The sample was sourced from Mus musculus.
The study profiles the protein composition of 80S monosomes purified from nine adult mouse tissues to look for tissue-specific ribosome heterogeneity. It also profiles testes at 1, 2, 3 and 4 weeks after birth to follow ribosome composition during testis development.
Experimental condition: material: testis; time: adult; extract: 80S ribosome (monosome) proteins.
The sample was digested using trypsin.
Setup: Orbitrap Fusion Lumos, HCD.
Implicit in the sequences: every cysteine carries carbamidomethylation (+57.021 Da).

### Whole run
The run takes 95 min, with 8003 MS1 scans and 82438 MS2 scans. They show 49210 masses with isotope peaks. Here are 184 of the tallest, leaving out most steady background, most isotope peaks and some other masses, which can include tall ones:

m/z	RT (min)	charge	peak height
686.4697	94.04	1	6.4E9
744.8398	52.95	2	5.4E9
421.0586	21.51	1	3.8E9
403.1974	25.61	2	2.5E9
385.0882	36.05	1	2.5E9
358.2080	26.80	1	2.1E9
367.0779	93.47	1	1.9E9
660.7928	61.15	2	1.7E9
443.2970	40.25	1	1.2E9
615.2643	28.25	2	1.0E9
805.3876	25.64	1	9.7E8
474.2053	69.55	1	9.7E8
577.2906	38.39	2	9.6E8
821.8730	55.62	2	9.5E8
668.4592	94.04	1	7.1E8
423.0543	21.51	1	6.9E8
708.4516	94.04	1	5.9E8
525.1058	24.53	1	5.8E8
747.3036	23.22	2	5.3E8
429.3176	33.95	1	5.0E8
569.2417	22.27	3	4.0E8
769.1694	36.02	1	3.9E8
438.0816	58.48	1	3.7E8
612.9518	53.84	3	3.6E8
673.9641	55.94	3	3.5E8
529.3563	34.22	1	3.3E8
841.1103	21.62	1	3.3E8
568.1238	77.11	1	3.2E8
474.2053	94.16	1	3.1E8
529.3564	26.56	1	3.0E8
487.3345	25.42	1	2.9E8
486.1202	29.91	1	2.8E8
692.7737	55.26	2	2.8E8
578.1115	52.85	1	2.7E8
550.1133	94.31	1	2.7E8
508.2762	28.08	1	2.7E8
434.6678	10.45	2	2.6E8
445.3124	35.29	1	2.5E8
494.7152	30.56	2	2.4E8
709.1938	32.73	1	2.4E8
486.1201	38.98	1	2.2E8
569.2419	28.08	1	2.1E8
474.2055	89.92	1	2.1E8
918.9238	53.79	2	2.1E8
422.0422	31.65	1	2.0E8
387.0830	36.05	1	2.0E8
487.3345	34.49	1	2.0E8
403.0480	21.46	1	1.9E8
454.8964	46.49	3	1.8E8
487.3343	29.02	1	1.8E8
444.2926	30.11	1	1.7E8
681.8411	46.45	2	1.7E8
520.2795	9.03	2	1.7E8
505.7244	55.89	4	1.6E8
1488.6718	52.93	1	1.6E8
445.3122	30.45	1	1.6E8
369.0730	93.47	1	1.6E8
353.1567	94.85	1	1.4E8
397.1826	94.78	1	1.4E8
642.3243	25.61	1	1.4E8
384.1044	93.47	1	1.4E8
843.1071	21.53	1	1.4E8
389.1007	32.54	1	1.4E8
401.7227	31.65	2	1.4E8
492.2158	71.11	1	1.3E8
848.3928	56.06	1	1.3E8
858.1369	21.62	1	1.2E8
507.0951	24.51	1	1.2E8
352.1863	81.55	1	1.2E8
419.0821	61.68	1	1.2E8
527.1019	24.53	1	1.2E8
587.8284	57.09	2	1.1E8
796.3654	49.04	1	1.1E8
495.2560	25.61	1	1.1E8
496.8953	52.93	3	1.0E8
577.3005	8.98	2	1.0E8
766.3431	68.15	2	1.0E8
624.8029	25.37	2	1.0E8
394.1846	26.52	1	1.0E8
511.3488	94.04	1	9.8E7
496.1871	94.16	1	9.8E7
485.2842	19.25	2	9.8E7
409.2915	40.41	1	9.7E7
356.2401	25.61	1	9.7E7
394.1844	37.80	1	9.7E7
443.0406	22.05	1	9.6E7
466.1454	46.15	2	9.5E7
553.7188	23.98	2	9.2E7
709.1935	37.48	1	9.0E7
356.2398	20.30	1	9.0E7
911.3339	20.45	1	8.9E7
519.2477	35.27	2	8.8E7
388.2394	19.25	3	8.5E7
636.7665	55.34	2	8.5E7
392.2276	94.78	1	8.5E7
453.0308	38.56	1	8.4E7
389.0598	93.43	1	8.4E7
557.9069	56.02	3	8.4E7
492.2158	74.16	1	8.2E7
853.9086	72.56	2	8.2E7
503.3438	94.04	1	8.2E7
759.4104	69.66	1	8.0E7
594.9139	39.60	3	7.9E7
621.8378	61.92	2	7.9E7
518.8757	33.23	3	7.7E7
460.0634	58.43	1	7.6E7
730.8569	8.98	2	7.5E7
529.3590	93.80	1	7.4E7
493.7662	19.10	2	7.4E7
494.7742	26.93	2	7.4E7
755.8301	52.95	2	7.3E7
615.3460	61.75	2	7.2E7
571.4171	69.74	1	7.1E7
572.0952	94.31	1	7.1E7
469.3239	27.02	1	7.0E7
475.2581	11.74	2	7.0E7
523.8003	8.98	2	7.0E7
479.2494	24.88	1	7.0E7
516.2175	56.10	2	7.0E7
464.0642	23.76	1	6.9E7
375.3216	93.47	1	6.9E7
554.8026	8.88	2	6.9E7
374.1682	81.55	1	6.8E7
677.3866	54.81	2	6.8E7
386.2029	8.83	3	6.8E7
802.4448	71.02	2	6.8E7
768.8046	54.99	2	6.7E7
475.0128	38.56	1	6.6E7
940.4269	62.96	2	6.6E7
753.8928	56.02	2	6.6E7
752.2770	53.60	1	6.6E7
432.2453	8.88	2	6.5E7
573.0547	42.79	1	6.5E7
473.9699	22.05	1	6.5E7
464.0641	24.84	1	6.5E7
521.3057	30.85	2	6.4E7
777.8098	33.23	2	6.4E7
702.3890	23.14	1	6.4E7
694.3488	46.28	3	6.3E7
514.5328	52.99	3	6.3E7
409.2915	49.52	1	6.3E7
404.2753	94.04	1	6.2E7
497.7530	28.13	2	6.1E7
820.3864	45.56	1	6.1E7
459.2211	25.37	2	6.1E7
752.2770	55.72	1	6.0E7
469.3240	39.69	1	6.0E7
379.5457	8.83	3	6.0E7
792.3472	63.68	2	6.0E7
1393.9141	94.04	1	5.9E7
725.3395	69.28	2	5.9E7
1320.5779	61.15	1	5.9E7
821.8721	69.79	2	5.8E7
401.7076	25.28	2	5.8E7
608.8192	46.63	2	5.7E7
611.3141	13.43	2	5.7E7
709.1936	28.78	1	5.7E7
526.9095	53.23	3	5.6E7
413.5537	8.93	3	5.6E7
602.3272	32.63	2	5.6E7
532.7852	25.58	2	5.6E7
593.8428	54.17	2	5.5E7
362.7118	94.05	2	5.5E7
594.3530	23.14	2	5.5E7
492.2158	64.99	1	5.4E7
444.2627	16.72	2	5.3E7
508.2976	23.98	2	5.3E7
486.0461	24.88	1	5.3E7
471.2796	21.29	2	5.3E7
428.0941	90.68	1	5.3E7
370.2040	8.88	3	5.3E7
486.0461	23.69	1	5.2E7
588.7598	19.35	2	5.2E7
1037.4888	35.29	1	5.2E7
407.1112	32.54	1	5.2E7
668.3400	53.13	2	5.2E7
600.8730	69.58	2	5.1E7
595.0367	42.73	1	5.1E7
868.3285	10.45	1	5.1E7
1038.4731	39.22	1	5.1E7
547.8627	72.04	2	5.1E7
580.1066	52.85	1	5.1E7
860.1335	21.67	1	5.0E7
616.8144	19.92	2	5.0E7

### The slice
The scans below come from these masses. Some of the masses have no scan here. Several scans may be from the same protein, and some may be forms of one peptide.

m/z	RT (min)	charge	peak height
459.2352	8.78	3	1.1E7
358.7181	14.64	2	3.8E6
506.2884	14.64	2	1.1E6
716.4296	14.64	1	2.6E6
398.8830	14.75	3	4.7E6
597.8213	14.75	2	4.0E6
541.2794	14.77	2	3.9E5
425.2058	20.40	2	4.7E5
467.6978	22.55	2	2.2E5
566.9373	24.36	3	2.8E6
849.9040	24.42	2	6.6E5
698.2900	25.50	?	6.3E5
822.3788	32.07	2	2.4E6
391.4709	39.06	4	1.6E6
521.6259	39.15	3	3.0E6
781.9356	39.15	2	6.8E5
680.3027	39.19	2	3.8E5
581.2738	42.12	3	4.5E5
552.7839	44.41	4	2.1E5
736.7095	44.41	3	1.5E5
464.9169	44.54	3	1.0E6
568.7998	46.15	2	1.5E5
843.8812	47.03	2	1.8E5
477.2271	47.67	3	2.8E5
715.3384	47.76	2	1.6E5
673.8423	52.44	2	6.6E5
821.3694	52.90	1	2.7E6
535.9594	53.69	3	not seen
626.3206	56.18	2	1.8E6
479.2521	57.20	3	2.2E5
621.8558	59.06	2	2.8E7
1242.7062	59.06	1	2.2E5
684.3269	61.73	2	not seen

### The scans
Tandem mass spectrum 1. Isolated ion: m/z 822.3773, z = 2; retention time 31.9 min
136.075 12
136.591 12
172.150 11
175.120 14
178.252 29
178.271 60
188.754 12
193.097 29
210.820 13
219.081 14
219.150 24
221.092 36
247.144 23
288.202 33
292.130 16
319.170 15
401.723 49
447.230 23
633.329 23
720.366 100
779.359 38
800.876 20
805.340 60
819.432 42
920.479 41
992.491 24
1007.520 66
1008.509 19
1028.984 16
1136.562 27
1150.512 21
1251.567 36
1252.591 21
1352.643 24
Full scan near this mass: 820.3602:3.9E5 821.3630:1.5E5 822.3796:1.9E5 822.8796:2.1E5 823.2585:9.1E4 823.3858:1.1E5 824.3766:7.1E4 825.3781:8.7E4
Rank 1: GYATDESTVSSVQGSR (prob. 99%)
Labelled peaks: 175.120 = y(1) +R, 319.170 = y(3) +GS, 447.230 = y(4) +Q, 633.329 = y(6) +SV, 720.366 = y(7) +S, 819.432 = y(8) +V, 920.479 = y(9) +T, 1007.520 = y(10) +S, 1136.562 = y(11) +E, 1251.567 = y(12) +D, 1352.643 = y(13) +T, 221.092 = b(2) +GY, 292.130 = b(3) +A, 193.097 = a(2), 136.075 = imm Y

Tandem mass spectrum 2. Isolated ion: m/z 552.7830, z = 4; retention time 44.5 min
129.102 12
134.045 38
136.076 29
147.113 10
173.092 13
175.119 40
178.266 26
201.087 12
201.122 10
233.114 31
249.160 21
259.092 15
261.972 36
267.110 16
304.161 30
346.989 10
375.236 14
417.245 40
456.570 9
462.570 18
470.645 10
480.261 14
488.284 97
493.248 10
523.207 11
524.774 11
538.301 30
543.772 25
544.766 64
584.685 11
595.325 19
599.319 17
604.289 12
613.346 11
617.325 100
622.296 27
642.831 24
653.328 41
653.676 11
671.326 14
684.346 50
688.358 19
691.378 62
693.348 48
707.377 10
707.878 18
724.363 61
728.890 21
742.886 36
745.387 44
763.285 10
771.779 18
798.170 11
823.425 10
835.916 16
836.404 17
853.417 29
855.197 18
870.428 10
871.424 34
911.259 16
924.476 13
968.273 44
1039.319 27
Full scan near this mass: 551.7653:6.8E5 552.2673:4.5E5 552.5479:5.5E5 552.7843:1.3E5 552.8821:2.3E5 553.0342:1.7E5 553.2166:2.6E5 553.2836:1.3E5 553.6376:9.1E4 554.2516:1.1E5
Rank 1: FRGQAEDRQPVTVADYISR (prob. 90%)
Labelled peaks: 175.119 = y(1) +R, 375.236 = y(3) +IS, 538.301 = y(4) +Y, 653.328 = y(5) +D, 724.363 = y(6) +A, 823.425 = y(7) +V, 924.476 = y(8) +T, 544.766 = b(9)^2, 642.831 = b(11)^2 +PV, 693.348 = b(12)^2 +T, 462.570 = b(12)^3, 742.886 = b(13)^2 +V, 835.916 = b(15)^2 +AD, 671.326 = b(6)-18, 684.346 = b(12)-18^2, 136.076 = imm Y

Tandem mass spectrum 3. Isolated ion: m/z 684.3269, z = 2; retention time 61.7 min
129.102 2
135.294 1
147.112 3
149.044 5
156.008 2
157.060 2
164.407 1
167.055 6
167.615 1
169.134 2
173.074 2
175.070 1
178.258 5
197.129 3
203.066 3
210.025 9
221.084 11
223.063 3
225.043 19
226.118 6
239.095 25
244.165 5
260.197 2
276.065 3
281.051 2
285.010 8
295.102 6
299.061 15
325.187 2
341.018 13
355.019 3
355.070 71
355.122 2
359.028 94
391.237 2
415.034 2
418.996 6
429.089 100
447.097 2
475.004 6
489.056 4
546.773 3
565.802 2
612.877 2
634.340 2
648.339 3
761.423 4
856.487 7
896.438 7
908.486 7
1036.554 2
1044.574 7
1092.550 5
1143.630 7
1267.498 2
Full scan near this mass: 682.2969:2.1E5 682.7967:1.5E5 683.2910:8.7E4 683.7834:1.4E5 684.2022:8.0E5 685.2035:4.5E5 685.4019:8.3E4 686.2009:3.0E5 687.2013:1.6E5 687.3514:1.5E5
Rank 1: SDEQFLQEFPK (prob. 90%)
Labelled peaks: 147.112 = y(1) +K, 244.165 = y(2) +P, 391.237 = y(3) +F, 648.339 = y(5) +QE, 761.423 = y(6) +L, 908.486 = y(7) +F, 1036.554 = y(8) +Q, 203.066 = b(2) +SD, 129.102 = y(1)-18, 175.070 = a(2)

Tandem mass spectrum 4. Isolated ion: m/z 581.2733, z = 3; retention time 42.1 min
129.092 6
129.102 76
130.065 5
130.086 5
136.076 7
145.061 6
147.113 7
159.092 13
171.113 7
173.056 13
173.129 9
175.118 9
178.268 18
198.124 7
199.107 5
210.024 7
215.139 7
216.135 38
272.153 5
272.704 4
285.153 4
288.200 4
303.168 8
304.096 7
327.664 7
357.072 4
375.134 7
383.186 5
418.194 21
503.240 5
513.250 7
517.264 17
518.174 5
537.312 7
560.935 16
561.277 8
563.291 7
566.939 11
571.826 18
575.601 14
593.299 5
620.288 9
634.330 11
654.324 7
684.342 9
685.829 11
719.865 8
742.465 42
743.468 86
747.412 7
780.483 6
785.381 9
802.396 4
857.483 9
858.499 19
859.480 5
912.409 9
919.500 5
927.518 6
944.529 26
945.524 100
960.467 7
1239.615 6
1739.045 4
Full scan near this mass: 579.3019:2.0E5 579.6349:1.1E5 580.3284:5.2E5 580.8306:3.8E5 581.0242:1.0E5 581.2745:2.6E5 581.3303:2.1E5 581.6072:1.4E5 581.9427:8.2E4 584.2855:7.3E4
Rank 1: [+43.0058]-EMAKDVIEEHGPSEK (prob. 90%)
Labelled peaks: 147.113 = y(1) +K, 517.264 = y(5), 654.324 = y(6) +H, 327.664 = y(6)^2, 912.409 = y(8) +EE, 513.250 = y(9)^2 +I, 620.288 = y(11)^2 +DV, 684.342 = y(12)^2 +K, 719.865 = y(13)^2 +A, 785.381 = y(14)^2 +M, 173.056 = b(1) +[+43.0058]-E, 304.096 = b(2) +M, 375.134 = b(3) +A, 129.102 = y(1)-18, 130.086 = y(1)-17, 383.186 = y(7)-18^2, 145.061 = a(1), 575.601 = precursor-17^3

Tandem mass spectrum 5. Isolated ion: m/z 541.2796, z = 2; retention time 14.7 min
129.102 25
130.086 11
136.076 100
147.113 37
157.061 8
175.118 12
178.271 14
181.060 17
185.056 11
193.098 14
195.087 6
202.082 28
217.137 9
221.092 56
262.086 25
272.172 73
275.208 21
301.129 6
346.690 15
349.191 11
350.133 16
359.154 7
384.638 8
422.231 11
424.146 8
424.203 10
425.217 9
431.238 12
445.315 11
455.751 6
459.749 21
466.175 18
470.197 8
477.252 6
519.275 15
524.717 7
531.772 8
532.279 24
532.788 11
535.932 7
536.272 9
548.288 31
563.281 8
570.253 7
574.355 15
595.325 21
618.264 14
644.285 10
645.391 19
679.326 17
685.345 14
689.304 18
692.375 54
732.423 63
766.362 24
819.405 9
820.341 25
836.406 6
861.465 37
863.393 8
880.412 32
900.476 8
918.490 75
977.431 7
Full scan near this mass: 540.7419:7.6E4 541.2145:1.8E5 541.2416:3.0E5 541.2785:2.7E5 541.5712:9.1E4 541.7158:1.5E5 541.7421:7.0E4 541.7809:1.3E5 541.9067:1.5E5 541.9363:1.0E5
Rank 1: YGESAEAVKK (prob. 99%)
Labelled peaks: 147.113 = y(1) +K, 275.208 = y(2) +K, 445.315 = y(4) +AV, 574.355 = y(5) +E, 645.391 = y(6) +A, 732.423 = y(7) +S, 861.465 = y(8) +E, 431.238 = y(8)^2, 918.490 = y(9) +G, 459.749 = y(9)^2, 221.092 = b(2) +YG, 350.133 = b(3) +E, 129.102 = y(1)-18, 130.086 = y(1)-17, 422.231 = y(8)-18^2, 900.476 = y(9)-18, 193.098 = a(2), 532.279 = precursor-18^2, 359.154 = int. SAEA, 136.076 = imm Y

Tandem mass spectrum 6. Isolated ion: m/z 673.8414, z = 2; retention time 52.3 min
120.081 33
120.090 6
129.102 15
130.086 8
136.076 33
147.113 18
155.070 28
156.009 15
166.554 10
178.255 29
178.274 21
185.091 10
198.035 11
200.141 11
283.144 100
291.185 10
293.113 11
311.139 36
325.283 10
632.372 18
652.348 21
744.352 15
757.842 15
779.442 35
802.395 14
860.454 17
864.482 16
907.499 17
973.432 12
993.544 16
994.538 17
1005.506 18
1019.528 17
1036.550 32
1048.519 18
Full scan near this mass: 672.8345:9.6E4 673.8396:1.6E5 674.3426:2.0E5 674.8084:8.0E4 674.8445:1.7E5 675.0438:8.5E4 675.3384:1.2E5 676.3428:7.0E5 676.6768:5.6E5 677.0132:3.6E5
Rank 1: FYEQFSK[+43.0058]NIK (prob. 90%)
Labelled peaks: 147.113 = y(1) +K, 632.372 = y(5), 779.442 = y(6) +F, 907.499 = y(7) +Q, 1036.550 = y(8) +E, 311.139 = b(2) +FY, 973.432 = b(7), 129.102 = y(1)-18, 130.086 = y(1)-17, 283.144 = a(2), 293.113 = int. YE, 120.081 = imm F, 136.076 = imm Y

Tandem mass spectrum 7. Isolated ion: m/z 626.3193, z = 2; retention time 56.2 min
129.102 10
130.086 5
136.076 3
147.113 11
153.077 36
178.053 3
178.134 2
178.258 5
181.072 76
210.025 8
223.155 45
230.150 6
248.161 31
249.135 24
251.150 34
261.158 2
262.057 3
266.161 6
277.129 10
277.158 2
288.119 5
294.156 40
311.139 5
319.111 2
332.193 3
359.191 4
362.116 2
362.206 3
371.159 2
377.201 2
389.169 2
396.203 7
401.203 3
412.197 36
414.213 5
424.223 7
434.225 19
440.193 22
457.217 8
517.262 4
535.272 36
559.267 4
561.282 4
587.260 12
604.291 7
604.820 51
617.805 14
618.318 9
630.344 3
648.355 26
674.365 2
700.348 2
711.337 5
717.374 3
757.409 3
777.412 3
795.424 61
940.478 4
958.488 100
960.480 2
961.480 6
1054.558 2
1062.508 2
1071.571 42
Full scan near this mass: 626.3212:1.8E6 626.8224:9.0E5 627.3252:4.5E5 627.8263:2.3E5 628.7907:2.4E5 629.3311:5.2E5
Rank 1: [+43.0058]-HIYFITGETK (prob. 90%)
Labelled peaks: 147.113 = y(1) +K, 248.161 = y(2) +T, 377.201 = y(3) +E, 434.225 = y(4) +G, 535.272 = y(5) +T, 648.355 = y(6) +I, 795.424 = y(7) +F, 958.488 = y(8) +Y, 1071.571 = y(9) +I, 181.072 = b(1) +[+43.0058]-H, 294.156 = b(2) +I, 457.217 = b(3) +Y, 604.291 = b(4) +F, 717.374 = b(5) +I, 359.191 = b(5)^2, 129.102 = y(1)-18, 130.086 = y(1)-17, 230.150 = y(2)-18, 517.262 = y(5)-18, 630.344 = y(6)-18, 777.412 = y(7)-18, 940.478 = y(8)-18, 153.077 = a(1), 266.161 = a(2), 617.805 = precursor-17^2, 261.158 = int. FI, 288.119 = int. TGE, 311.139 = int. YF, 362.206 = int. FIT, 389.169 = int. TGET, 401.203 = int. ITGE, 424.223 = int. IYF, 136.076 = imm Y

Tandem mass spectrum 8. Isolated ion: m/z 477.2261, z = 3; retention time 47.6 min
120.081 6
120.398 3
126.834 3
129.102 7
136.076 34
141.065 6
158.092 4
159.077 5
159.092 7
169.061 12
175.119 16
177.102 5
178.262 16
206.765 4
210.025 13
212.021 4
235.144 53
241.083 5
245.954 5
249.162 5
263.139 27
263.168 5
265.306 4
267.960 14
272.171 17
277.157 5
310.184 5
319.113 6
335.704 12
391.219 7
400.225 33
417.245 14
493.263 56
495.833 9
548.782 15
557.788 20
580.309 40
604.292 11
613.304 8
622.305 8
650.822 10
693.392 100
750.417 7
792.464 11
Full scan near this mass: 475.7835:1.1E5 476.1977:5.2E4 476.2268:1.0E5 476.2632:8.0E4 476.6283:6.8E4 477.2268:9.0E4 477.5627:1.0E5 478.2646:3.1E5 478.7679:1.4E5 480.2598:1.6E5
Rank 1: EGEEWERELPR (prob. 99%)
Labelled peaks: 175.119 = y(1) +R, 272.171 = y(2) +P, 335.704 = y(5)^2 +REL, 400.225 = y(6)^2 +E, 493.263 = y(7)^2 +W, 557.788 = y(8)^2 +E, 622.305 = y(9)^2 +E, 650.822 = y(10)^2 +G, 158.092 = y(1)-17, 391.219 = y(6)-18^2, 548.782 = y(8)-18^2, 613.304 = y(9)-18^2, 169.061 = b(2)-18, 159.077 = a(2), 159.092 = imm W

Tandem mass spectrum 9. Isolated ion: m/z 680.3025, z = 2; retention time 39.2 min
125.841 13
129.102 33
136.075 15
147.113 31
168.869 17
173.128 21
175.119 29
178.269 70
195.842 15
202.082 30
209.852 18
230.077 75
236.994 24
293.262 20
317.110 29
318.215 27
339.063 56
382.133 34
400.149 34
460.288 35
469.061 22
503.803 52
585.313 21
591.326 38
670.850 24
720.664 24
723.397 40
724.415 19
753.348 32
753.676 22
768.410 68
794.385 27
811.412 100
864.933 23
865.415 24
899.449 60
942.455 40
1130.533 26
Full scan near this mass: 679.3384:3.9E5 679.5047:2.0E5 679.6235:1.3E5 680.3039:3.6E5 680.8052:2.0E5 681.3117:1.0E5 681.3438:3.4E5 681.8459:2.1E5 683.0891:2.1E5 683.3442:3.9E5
Rank 1: DNSTMGYMAAK[+43.0058]K (prob. 90%)
Labelled peaks: 147.113 = y(1) +K, 318.215 = y(2) +K[+43.0058], 460.288 = y(4) +AA, 591.326 = y(5) +M, 811.412 = y(7) +GY, 942.455 = y(8) +M, 1130.533 = y(10) +ST, 230.077 = b(2) +DN, 317.110 = b(3) +S, 129.102 = y(1)-18, 794.385 = y(7)-17, 400.149 = b(4)-18, 202.082 = a(2), 136.075 = imm Y

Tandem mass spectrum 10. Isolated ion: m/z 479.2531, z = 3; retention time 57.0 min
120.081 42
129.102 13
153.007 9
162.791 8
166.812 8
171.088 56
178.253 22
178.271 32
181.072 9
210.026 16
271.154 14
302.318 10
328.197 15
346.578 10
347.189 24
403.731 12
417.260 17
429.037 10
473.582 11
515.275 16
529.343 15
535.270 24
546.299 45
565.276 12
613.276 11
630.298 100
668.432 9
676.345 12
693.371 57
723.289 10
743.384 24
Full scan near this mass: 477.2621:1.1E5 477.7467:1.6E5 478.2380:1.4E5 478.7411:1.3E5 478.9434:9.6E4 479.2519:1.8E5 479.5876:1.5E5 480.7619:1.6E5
Rank 1: [+43.0058]-RAPFDLFENRK (prob. 80%)
Labelled peaks: 417.260 = y(3) +NRK, 546.299 = y(4) +E, 693.371 = y(5) +F, 347.189 = y(5)^2, 403.731 = y(6)^2 +L, 271.154 = b(2) +[+43.0058]-RA, 515.275 = b(4) +PF, 630.298 = b(5) +D, 743.384 = b(6) +L, 129.102 = y(1)-18, 676.345 = y(5)-17, 613.276 = b(5)-17, 473.582 = precursor-17^3, 120.081 = imm F

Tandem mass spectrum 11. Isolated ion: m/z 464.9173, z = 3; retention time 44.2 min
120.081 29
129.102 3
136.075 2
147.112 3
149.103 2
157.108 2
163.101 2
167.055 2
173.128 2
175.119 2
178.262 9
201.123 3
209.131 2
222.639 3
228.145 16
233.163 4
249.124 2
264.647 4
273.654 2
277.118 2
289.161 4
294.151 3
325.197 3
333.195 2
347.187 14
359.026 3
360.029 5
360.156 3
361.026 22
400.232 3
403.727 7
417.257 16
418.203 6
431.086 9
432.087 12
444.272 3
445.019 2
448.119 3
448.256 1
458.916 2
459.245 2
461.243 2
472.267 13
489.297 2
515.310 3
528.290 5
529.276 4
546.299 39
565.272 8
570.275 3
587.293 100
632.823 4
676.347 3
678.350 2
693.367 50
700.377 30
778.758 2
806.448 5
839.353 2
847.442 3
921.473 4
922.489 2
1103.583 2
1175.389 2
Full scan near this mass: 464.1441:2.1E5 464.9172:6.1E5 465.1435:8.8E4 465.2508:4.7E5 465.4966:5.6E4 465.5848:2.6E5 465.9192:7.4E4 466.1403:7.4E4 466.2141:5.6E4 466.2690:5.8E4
Rank 1: RAPFDLFENRK (prob. 99%)
Labelled peaks: 147.112 = y(1) +K, 417.257 = y(3) +NR, 209.131 = y(3)^2, 546.299 = y(4) +E, 273.654 = y(4)^2, 693.367 = y(5) +F, 347.187 = y(5)^2, 806.448 = y(6) +L, 403.727 = y(6)^2, 921.473 = y(7) +D, 461.243 = y(7)^2, 228.145 = b(2) +RA, 325.197 = b(3) +P, 163.101 = b(3)^2, 472.267 = b(4) +F, 587.293 = b(5) +D, 294.151 = b(5)^2, 700.377 = b(6) +L, 847.442 = b(7) +F, 129.102 = y(1)-18, 400.232 = y(3)-17, 528.290 = y(4)-18, 529.276 = y(4)-17, 264.647 = y(4)-18^2, 676.347 = y(5)-17, 444.272 = a(4), 458.916 = precursor-18^3, 459.245 = precursor-17^3, 249.124 = int. FE-28, 277.118 = int. FE, 360.156 = int. PFD, 120.081 = imm F

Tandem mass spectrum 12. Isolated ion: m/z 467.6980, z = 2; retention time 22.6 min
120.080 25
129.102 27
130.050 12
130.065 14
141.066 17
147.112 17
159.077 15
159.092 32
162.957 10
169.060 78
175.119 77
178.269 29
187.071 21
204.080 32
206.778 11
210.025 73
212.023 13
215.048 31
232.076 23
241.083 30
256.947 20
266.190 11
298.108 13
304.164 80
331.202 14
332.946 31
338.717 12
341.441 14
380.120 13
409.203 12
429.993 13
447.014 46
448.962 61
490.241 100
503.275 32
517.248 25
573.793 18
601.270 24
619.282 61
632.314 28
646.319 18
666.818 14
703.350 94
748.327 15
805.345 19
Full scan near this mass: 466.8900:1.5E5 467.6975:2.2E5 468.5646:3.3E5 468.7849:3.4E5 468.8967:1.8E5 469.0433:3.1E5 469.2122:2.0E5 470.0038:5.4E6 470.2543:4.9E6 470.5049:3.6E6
Rank 1: EGEEWER (prob. 99%)
Labelled peaks: 175.119 = y(1) +R, 304.164 = y(2) +E, 490.241 = y(3) +W, 619.282 = y(4) +E, 748.327 = y(5) +E, 805.345 = y(6) +G, 187.071 = b(2) +EG, 601.270 = y(4)-18, 169.060 = b(2)-18, 159.077 = a(2), 159.092 = imm W

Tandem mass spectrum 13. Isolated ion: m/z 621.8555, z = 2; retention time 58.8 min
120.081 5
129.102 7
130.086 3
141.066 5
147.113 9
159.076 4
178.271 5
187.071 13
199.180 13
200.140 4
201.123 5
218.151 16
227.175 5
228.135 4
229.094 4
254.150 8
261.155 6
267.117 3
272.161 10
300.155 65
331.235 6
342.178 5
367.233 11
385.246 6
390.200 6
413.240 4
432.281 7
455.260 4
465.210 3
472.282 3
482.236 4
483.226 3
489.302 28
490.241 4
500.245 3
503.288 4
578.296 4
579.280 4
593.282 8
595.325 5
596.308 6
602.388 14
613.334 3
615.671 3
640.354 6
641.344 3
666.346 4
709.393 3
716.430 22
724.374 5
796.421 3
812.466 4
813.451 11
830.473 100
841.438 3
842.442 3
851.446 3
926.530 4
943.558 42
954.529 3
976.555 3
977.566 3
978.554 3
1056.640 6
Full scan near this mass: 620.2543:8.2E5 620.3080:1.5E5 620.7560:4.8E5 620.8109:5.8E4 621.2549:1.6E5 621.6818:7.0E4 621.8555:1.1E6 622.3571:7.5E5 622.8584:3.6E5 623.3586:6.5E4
Rank 1: ADLINNLGTIAK (prob. 99%)
Labelled peaks: 147.113 = y(1) +K, 218.151 = y(2) +A, 331.235 = y(3) +I, 432.281 = y(4) +T, 489.302 = y(5) +G, 602.388 = y(6) +L, 716.430 = y(7) +N, 830.473 = y(8) +N, 943.558 = y(9) +I, 472.282 = y(9)^2, 1056.640 = y(10) +L, 187.071 = b(2) +AD, 300.155 = b(3) +L, 413.240 = b(4) +I, 129.102 = y(1)-18, 130.086 = y(1)-17, 200.140 = y(2)-18, 201.123 = y(2)-17, 812.466 = y(8)-18, 813.451 = y(8)-17, 926.530 = y(9)-17, 159.076 = a(2), 272.161 = a(3), 385.246 = a(4), 199.180 = int. LI-28, 227.175 = int. LI, 228.135 = int. IN, 229.094 = int. NN, 342.178 = int. INN, 455.260 = int. LINN

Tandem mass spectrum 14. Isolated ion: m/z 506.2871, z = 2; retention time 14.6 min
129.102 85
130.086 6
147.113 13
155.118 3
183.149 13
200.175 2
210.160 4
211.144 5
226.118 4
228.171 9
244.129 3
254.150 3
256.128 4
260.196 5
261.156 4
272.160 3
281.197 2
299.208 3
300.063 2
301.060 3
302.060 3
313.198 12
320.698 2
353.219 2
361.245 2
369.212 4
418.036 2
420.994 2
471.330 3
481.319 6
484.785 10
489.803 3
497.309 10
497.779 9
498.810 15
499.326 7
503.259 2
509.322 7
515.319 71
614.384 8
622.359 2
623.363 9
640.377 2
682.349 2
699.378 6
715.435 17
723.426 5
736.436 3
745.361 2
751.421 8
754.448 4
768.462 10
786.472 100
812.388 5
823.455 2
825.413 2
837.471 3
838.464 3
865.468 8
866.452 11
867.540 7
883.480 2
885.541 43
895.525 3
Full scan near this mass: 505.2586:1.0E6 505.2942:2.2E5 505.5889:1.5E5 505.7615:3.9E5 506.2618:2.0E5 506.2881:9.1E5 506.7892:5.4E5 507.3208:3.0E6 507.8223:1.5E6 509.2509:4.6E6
Rank 1: [+43.0058]-LRPVNQNK (prob. 80%)
Labelled peaks: 147.113 = y(1) +K, 261.156 = y(2) +N, 503.259 = y(4) +NQ, 699.378 = y(6) +PV, 313.198 = b(2) +[+43.0058]-LR, 509.322 = b(4) +PV, 623.363 = b(5) +N, 751.421 = b(6) +Q, 865.468 = b(7) +N, 130.086 = y(1)-17, 244.129 = y(2)-17, 682.349 = y(6)-17, 129.102 = a(1), 723.426 = a(6), 837.471 = a(7), 497.779 = precursor-17^2

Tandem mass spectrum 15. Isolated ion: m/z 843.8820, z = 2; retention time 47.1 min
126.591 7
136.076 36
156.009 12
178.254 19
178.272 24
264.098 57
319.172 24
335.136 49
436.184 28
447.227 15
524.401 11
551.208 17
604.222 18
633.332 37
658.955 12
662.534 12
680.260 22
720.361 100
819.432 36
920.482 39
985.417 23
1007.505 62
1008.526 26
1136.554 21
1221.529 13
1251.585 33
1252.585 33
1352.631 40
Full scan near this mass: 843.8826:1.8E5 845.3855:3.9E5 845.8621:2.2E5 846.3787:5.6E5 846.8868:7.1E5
Compared with scan 1, the neutral mass is about 43.01 Da heavier. The peaks in common include that scan's y(6), y(7), y(8), y(9), y(10), y(11), y(12) and y(13). Shifted by that mass: scan 1's b(2) to 264.098, b(3) to 335.136.
Rank 1: [+43.0058]-GYATDESTVSSVQGSR (prob. 90%)
Labelled peaks: 319.172 = y(3) +GSR, 447.227 = y(4) +Q, 633.332 = y(6) +SV, 720.361 = y(7) +S, 819.432 = y(8) +V, 920.482 = y(9) +T, 1007.505 = y(10) +S, 1136.554 = y(11) +E, 1251.585 = y(12) +D, 1352.631 = y(13) +T, 264.098 = b(2) +[+43.0058]-GY, 335.136 = b(3) +A, 436.184 = b(4) +T, 551.208 = b(5) +D, 680.260 = b(6) +E, 136.076 = imm Y, 1252.585 = y(12) iso1

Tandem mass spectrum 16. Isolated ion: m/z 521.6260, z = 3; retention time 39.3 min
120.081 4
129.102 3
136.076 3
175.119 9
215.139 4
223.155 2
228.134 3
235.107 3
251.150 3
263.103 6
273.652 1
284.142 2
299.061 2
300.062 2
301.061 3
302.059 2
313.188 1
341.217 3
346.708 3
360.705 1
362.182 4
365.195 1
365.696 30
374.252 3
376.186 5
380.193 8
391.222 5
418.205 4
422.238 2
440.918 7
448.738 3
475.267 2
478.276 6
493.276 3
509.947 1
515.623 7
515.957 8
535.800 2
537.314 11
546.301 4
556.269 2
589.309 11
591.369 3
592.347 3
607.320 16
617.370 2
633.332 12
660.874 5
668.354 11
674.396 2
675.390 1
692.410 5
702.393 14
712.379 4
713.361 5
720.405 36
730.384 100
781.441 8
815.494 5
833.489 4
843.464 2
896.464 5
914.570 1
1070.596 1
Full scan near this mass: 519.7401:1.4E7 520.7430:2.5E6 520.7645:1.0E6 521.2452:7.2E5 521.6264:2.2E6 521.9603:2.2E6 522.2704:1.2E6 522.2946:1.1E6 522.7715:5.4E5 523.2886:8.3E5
Rank 1: ELHINLIPSKQDR (prob. 99%)
Labelled peaks: 175.119 = y(1) +R, 418.205 = y(3) +QD, 546.301 = y(4) +K, 273.652 = y(4)^2, 633.332 = y(5) +S, 730.384 = y(6) +P, 365.696 = y(6)^2, 843.464 = y(7) +I, 422.238 = y(7)^2, 1070.596 = y(9) +NL, 535.800 = y(9)^2, 592.347 = y(10)^2 +I, 660.874 = y(11)^2 +H, 440.918 = y(11)^3, 380.193 = b(3) +ELH, 493.276 = b(4) +I, 607.320 = b(5) +N, 720.405 = b(6) +L, 360.705 = b(6)^2, 833.489 = b(7) +I, 712.379 = y(6)-18, 713.361 = y(6)-17, 362.182 = b(3)-18, 475.267 = b(4)-18, 589.309 = b(5)-18, 702.393 = b(6)-18, 215.139 = a(2), 692.410 = a(6), 515.623 = precursor-18^3, 223.155 = int. LH-28, 228.134 = int. IN, 251.150 = int. LH, 313.188 = int. PSK, 341.217 = int. INL, 365.195 = int. HIN, 478.276 = int. LHIN, 556.269 = int. PSKQD, 515.957 = precursor-18^3 iso1

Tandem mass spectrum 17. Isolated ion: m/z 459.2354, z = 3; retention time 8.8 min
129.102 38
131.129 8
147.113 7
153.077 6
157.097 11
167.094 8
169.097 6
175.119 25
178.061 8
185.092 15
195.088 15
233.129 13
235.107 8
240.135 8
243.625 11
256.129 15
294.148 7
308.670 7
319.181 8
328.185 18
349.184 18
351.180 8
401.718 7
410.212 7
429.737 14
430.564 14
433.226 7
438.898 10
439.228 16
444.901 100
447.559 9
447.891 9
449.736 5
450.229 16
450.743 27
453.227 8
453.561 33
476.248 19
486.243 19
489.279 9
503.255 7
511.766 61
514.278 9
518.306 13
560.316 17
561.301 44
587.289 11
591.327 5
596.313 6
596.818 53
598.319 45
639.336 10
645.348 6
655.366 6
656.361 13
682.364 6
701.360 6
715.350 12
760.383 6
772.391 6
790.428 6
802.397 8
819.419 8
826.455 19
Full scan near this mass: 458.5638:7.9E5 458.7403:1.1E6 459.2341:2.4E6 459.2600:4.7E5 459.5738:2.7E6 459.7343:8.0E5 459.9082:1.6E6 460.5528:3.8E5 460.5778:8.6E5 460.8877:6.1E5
Rank 1: SPESRSATQGLSR (prob. 90%)
Labelled peaks: 175.119 = y(1) +R, 560.316 = y(5), 819.419 = y(8) +SAT, 410.212 = y(8)^2, 596.313 = y(11)^2 +ESR, 185.092 = b(2) +SP, 715.350 = b(7), 802.397 = y(8)-17, 157.097 = a(2), 453.227 = precursor-18^3, 453.561 = precursor-17^3

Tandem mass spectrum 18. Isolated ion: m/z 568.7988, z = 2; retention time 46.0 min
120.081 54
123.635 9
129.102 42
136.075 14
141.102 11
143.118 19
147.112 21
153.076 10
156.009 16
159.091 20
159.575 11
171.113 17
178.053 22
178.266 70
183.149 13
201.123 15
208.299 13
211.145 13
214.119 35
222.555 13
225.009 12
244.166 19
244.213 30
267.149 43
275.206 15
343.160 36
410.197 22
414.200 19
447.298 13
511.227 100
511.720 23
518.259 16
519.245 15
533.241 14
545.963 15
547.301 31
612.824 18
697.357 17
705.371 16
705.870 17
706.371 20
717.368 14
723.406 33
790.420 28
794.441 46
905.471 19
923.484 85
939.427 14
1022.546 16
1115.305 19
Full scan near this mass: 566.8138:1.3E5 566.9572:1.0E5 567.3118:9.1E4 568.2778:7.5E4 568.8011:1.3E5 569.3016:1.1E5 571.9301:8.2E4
Rank 1: [+43.0058]-AVEAFETAKK (prob. 85%)
Labelled peaks: 147.112 = y(1) +K, 275.206 = y(2) +K, 447.298 = y(4) +TA, 723.406 = y(6) +FE, 794.441 = y(7) +A, 923.484 = y(8) +E, 1022.546 = y(9) +V, 214.119 = b(2) +[+43.0058]-AV, 343.160 = b(3) +E, 414.200 = b(4) +A, 129.102 = y(1)-18, 706.371 = y(6)-17, 905.471 = y(8)-18, 120.081 = imm F

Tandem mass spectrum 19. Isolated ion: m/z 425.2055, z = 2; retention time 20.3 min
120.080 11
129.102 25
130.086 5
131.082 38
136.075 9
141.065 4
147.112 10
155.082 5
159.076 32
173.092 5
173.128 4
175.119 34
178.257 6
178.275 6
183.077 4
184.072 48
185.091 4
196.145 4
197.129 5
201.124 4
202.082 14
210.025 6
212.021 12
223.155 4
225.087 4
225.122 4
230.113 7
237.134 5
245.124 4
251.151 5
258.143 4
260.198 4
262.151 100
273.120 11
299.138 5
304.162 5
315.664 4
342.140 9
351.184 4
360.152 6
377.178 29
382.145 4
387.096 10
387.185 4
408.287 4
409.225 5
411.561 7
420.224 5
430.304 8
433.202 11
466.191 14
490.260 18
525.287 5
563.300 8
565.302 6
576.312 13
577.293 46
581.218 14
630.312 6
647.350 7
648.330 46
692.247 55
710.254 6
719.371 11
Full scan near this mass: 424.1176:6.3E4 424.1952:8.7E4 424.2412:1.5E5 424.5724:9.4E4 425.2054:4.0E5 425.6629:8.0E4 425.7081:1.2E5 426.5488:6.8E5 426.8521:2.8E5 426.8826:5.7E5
Rank 1: [+43.0058]-SASADLSR (prob. 60%); [+43.0058]-SAASDLSR (prob. 30%)
Labelled peaks, taking the likeliest candidate: 175.119 = y(1) +R, 262.151 = y(2) +S, 490.260 = y(4) +DL, 648.330 = y(6) +SA, 719.371 = y(7) +A, 202.082 = b(2) +[+43.0058]-SA, 360.152 = b(4) +SA, 245.124 = y(2)-17, 315.664 = y(6)-18^2, 351.184 = y(7)-18^2, 184.072 = b(2)-18, 342.140 = b(4)-18, 230.113 = int. ASA, 387.185 = int. SADL

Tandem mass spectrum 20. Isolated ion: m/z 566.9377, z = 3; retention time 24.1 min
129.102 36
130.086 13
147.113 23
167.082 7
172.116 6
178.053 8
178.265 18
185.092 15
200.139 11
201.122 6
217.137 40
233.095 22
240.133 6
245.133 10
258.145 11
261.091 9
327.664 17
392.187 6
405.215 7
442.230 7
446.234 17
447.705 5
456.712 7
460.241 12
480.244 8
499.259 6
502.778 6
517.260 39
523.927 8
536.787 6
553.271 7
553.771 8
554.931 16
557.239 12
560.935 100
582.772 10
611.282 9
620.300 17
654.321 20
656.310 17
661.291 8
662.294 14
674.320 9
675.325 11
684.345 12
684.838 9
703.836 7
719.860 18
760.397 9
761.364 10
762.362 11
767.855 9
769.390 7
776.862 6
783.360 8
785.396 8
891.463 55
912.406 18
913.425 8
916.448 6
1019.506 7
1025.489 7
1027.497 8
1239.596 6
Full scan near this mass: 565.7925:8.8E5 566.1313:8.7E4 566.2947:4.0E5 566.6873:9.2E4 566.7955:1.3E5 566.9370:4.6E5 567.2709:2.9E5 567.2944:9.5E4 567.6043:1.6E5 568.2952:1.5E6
Compared with scan 4, the neutral mass is about 43.01 Da lighter. Shared peaks include that scan's y(5), y(6), y(6)^2, y(8), y(11)^2, y(12)^2, y(13)^2 and y(14)^2. Shifted by that mass: scan 4's b(2) to 261.091.
Rank 1: EMAKDVIEEHGPSEK (prob. 99%)
Labelled peaks: 147.113 = y(1) +K, 460.241 = y(4) +PSE, 517.260 = y(5) +G, 654.321 = y(6) +H, 327.664 = y(6)^2, 783.360 = y(7) +E, 392.187 = y(7)^2, 912.406 = y(8) +E, 456.712 = y(8)^2, 1025.489 = y(9) +I, 1239.596 = y(11) +DV, 620.300 = y(11)^2, 684.345 = y(12)^2 +K, 719.860 = y(13)^2 +A, 480.244 = y(13)^3, 785.396 = y(14)^2 +M, 523.927 = y(14)^3, 261.091 = b(2) +EM, 674.320 = b(6), 916.448 = b(8) +IE, 776.862 = b(14)^2, 129.102 = y(1)-18, 130.086 = y(1)-17, 258.145 = y(2)-18, 442.230 = y(4)-18, 499.259 = y(5)-18, 447.705 = y(8)-18^2, 553.771 = y(10)-18^2, 557.239 = b(5)-18, 656.310 = b(6)-18, 769.390 = b(7)-18, 1027.497 = b(9)-18, 582.772 = b(10)-18^2, 611.282 = b(11)-18^2, 767.855 = b(14)-18^2, 233.095 = a(2), 560.935 = precursor-18^3, 167.082 = int. PS-18, 185.092 = int. PS, 200.139 = int. AK

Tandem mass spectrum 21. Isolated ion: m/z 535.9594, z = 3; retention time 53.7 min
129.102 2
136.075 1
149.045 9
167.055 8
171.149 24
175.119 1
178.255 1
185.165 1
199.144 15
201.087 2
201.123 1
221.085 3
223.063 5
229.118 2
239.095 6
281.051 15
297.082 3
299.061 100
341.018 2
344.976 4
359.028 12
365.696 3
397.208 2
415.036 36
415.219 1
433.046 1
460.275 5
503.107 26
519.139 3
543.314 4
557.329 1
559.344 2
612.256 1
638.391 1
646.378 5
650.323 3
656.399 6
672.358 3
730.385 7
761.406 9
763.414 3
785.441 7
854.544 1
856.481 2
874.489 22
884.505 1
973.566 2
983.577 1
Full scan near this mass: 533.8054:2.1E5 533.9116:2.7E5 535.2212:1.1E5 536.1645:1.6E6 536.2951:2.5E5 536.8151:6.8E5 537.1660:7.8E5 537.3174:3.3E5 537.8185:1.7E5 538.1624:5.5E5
Rank 1: unassigned

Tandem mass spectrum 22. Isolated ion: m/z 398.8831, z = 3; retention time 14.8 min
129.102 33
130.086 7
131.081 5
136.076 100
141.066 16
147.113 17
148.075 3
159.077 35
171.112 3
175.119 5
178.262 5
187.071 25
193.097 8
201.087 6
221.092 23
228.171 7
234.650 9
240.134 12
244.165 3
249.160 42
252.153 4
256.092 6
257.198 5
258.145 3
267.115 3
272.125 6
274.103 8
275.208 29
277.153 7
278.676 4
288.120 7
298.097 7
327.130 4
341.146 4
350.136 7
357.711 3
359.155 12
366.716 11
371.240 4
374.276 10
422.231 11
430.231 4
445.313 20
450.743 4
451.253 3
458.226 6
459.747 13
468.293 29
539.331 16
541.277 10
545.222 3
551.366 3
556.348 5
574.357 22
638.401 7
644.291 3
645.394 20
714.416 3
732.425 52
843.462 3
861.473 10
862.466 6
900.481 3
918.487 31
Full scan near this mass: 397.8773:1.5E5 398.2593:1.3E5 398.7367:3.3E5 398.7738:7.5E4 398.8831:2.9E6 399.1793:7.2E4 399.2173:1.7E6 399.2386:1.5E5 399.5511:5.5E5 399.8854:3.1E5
Against scan 5, this peptide measures about 113.08 Da heavier. The two peak together, so the shorter may have broken off the longer in the ion source. The peaks in common include that scan's y(2), y(4), y(5), y(6), y(7), y(8), y(9) and y(9)^2.
Rank 1: IYGESAEAVKK (prob. 99%)
Labelled peaks: 147.113 = y(1) +K, 275.208 = y(2) +K, 374.276 = y(3) +V, 445.313 = y(4) +A, 574.357 = y(5) +E, 645.394 = y(6) +A, 732.425 = y(7) +S, 366.716 = y(7)^2, 861.473 = y(8) +E, 918.487 = y(9) +G, 459.747 = y(9)^2, 541.277 = y(10)^2 +Y, 277.153 = b(2) +IY, 129.102 = y(1)-18, 130.086 = y(1)-17, 257.198 = y(2)-18, 556.348 = y(5)-18, 278.676 = y(5)-18^2, 714.416 = y(7)-18, 357.711 = y(7)-18^2, 843.462 = y(8)-18, 422.231 = y(8)-18^2, 900.481 = y(9)-18, 450.743 = y(9)-18^2, 249.160 = a(2), 131.081 = int. SA-28, 141.066 = int. SA-18, 159.077 = int. SA, 171.112 = int. AV, 187.071 = int. GE, 193.097 = int. YG-28, 201.087 = int. AE, 221.092 = int. YG, 228.171 = int. VK, 256.092 = int. GES-18, 272.125 = int. AEA, 274.103 = int. GES, 288.120 = int. ESA, 350.136 = int. YGE, 359.155 = int. SAEA, 136.076 = imm Y

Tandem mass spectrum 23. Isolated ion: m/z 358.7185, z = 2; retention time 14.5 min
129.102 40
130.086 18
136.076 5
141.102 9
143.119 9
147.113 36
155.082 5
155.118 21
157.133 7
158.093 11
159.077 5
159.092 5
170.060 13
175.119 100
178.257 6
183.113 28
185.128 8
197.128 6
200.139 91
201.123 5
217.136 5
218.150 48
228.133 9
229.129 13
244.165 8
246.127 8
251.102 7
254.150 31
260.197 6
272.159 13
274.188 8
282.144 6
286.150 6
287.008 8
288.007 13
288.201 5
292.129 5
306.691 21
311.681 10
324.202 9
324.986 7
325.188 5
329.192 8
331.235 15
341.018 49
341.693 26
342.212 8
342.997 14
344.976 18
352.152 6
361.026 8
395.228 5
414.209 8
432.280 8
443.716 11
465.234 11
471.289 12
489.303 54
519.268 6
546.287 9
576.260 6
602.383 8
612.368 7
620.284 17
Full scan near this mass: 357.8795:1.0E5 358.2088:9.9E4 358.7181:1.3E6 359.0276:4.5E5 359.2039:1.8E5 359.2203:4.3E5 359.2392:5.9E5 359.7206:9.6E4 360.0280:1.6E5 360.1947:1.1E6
Relative to scan 13, this peptide measures about 526.27 Da lighter. The peaks in common include that scan's y(1), y(2), y(3), y(4), y(5) and y(6).
Rank 1: NLGTIAK (prob. 95%)
Labelled peaks: 147.113 = y(1) +K, 218.150 = y(2) +A, 331.235 = y(3) +I, 432.280 = y(4) +T, 489.303 = y(5) +G, 602.383 = y(6) +L, 228.133 = b(2) +NL, 129.102 = y(1)-18, 130.086 = y(1)-17, 201.123 = y(2)-17, 471.289 = y(5)-18, 200.139 = a(2), 254.150 = int. LGT-18, 272.159 = int. LGT

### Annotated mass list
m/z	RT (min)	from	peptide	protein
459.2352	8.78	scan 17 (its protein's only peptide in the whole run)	SPESRSATQGLSR	Predicted gene, 61616 (A0ABA7IXC9) (rests on one peptide)
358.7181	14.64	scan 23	NLGTIAK	Hsp90aa1 (or a close relative)
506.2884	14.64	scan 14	[+43.0058]-LRPVNQNK (uncertain)	Fxr1, if the peptide is right
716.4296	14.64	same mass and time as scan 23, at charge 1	NLGTIAK	Hsp90aa1 (or a close relative)
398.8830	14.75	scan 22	IYGESAEAVKK	Fxr1
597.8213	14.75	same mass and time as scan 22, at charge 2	IYGESAEAVKK	Fxr1
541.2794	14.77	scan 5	YGESAEAVKK	Fxr1
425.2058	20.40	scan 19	[+43.0058]-SASADLSR (uncertain)	Map4, if the peptide is right
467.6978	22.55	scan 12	EGEEWER	Prdx4
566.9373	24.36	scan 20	EMAKDVIEEHGPSEK	Fxr1
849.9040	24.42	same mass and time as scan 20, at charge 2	EMAKDVIEEHGPSEK	Fxr1
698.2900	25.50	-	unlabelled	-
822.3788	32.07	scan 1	GYATDESTVSSVQGSR	Fxr1
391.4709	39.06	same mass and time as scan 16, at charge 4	ELHINLIPSKQDR	Hsp90aa1
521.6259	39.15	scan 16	ELHINLIPSKQDR	Hsp90aa1
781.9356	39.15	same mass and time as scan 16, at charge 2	ELHINLIPSKQDR	Hsp90aa1
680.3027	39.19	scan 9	DNSTMGYMAAK[+43.0058]K	Hsp90aa1
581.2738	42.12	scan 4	[+43.0058]-EMAKDVIEEHGPSEK	Fxr1
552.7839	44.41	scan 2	FRGQAEDRQPVTVADYISR	Fxr1
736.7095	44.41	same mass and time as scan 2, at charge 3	FRGQAEDRQPVTVADYISR	Fxr1
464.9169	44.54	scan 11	RAPFDLFENRK	Hsp90aa1
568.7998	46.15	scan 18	[+43.0058]-AVEAFETAKK	Sord
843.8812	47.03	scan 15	[+43.0058]-GYATDESTVSSVQGSR	Fxr1
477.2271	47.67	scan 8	EGEEWERELPR	Prdx4
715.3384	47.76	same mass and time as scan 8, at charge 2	EGEEWERELPR	Prdx4
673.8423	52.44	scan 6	FYEQFSK[+43.0058]NIK	Hsp90aa1
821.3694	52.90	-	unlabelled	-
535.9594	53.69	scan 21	unlabelled	-
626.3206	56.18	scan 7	[+43.0058]-HIYFITGETK	Hsp90aa1
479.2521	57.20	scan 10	[+43.0058]-RAPFDLFENRK (uncertain)	Hsp90aa1, if the peptide is right
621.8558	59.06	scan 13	ADLINNLGTIAK	Hsp90aa1 (or a close relative)
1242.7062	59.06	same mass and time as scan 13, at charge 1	ADLINNLGTIAK	Hsp90aa1 (or a close relative)
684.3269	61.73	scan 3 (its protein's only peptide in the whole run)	SDEQFLQEFPK	Trim80 (rests on one peptide)

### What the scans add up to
- Scans 1, 2, 4, 5, 15, 20 and 22: 5 peptides of RNA-binding protein FXR1 (Fxr1, Q61584). These scans cover residues 264-274, 395-410, 581-599 and 620-634 of its 677 residues. Scan 14 may belong here too.
- Scans 6, 7, 9, 11, 13, 16 and 23: 7 peptides of Heat shock protein HSP 90-alpha (Hsp90aa1, P07901). These scans cover residues 75-87, 101-112, 347-357, 438-447, 491-500 and 622-633 of its 733 residues. 2 of the peptides could also come from a close relative. Scan 10 may belong here too.
- Scans 8 and 12: 2 peptides of thioredoxin-dependent peroxiredoxin (Prdx4, B1AZS9). These scans cover residues 37-47 of its 229 residues.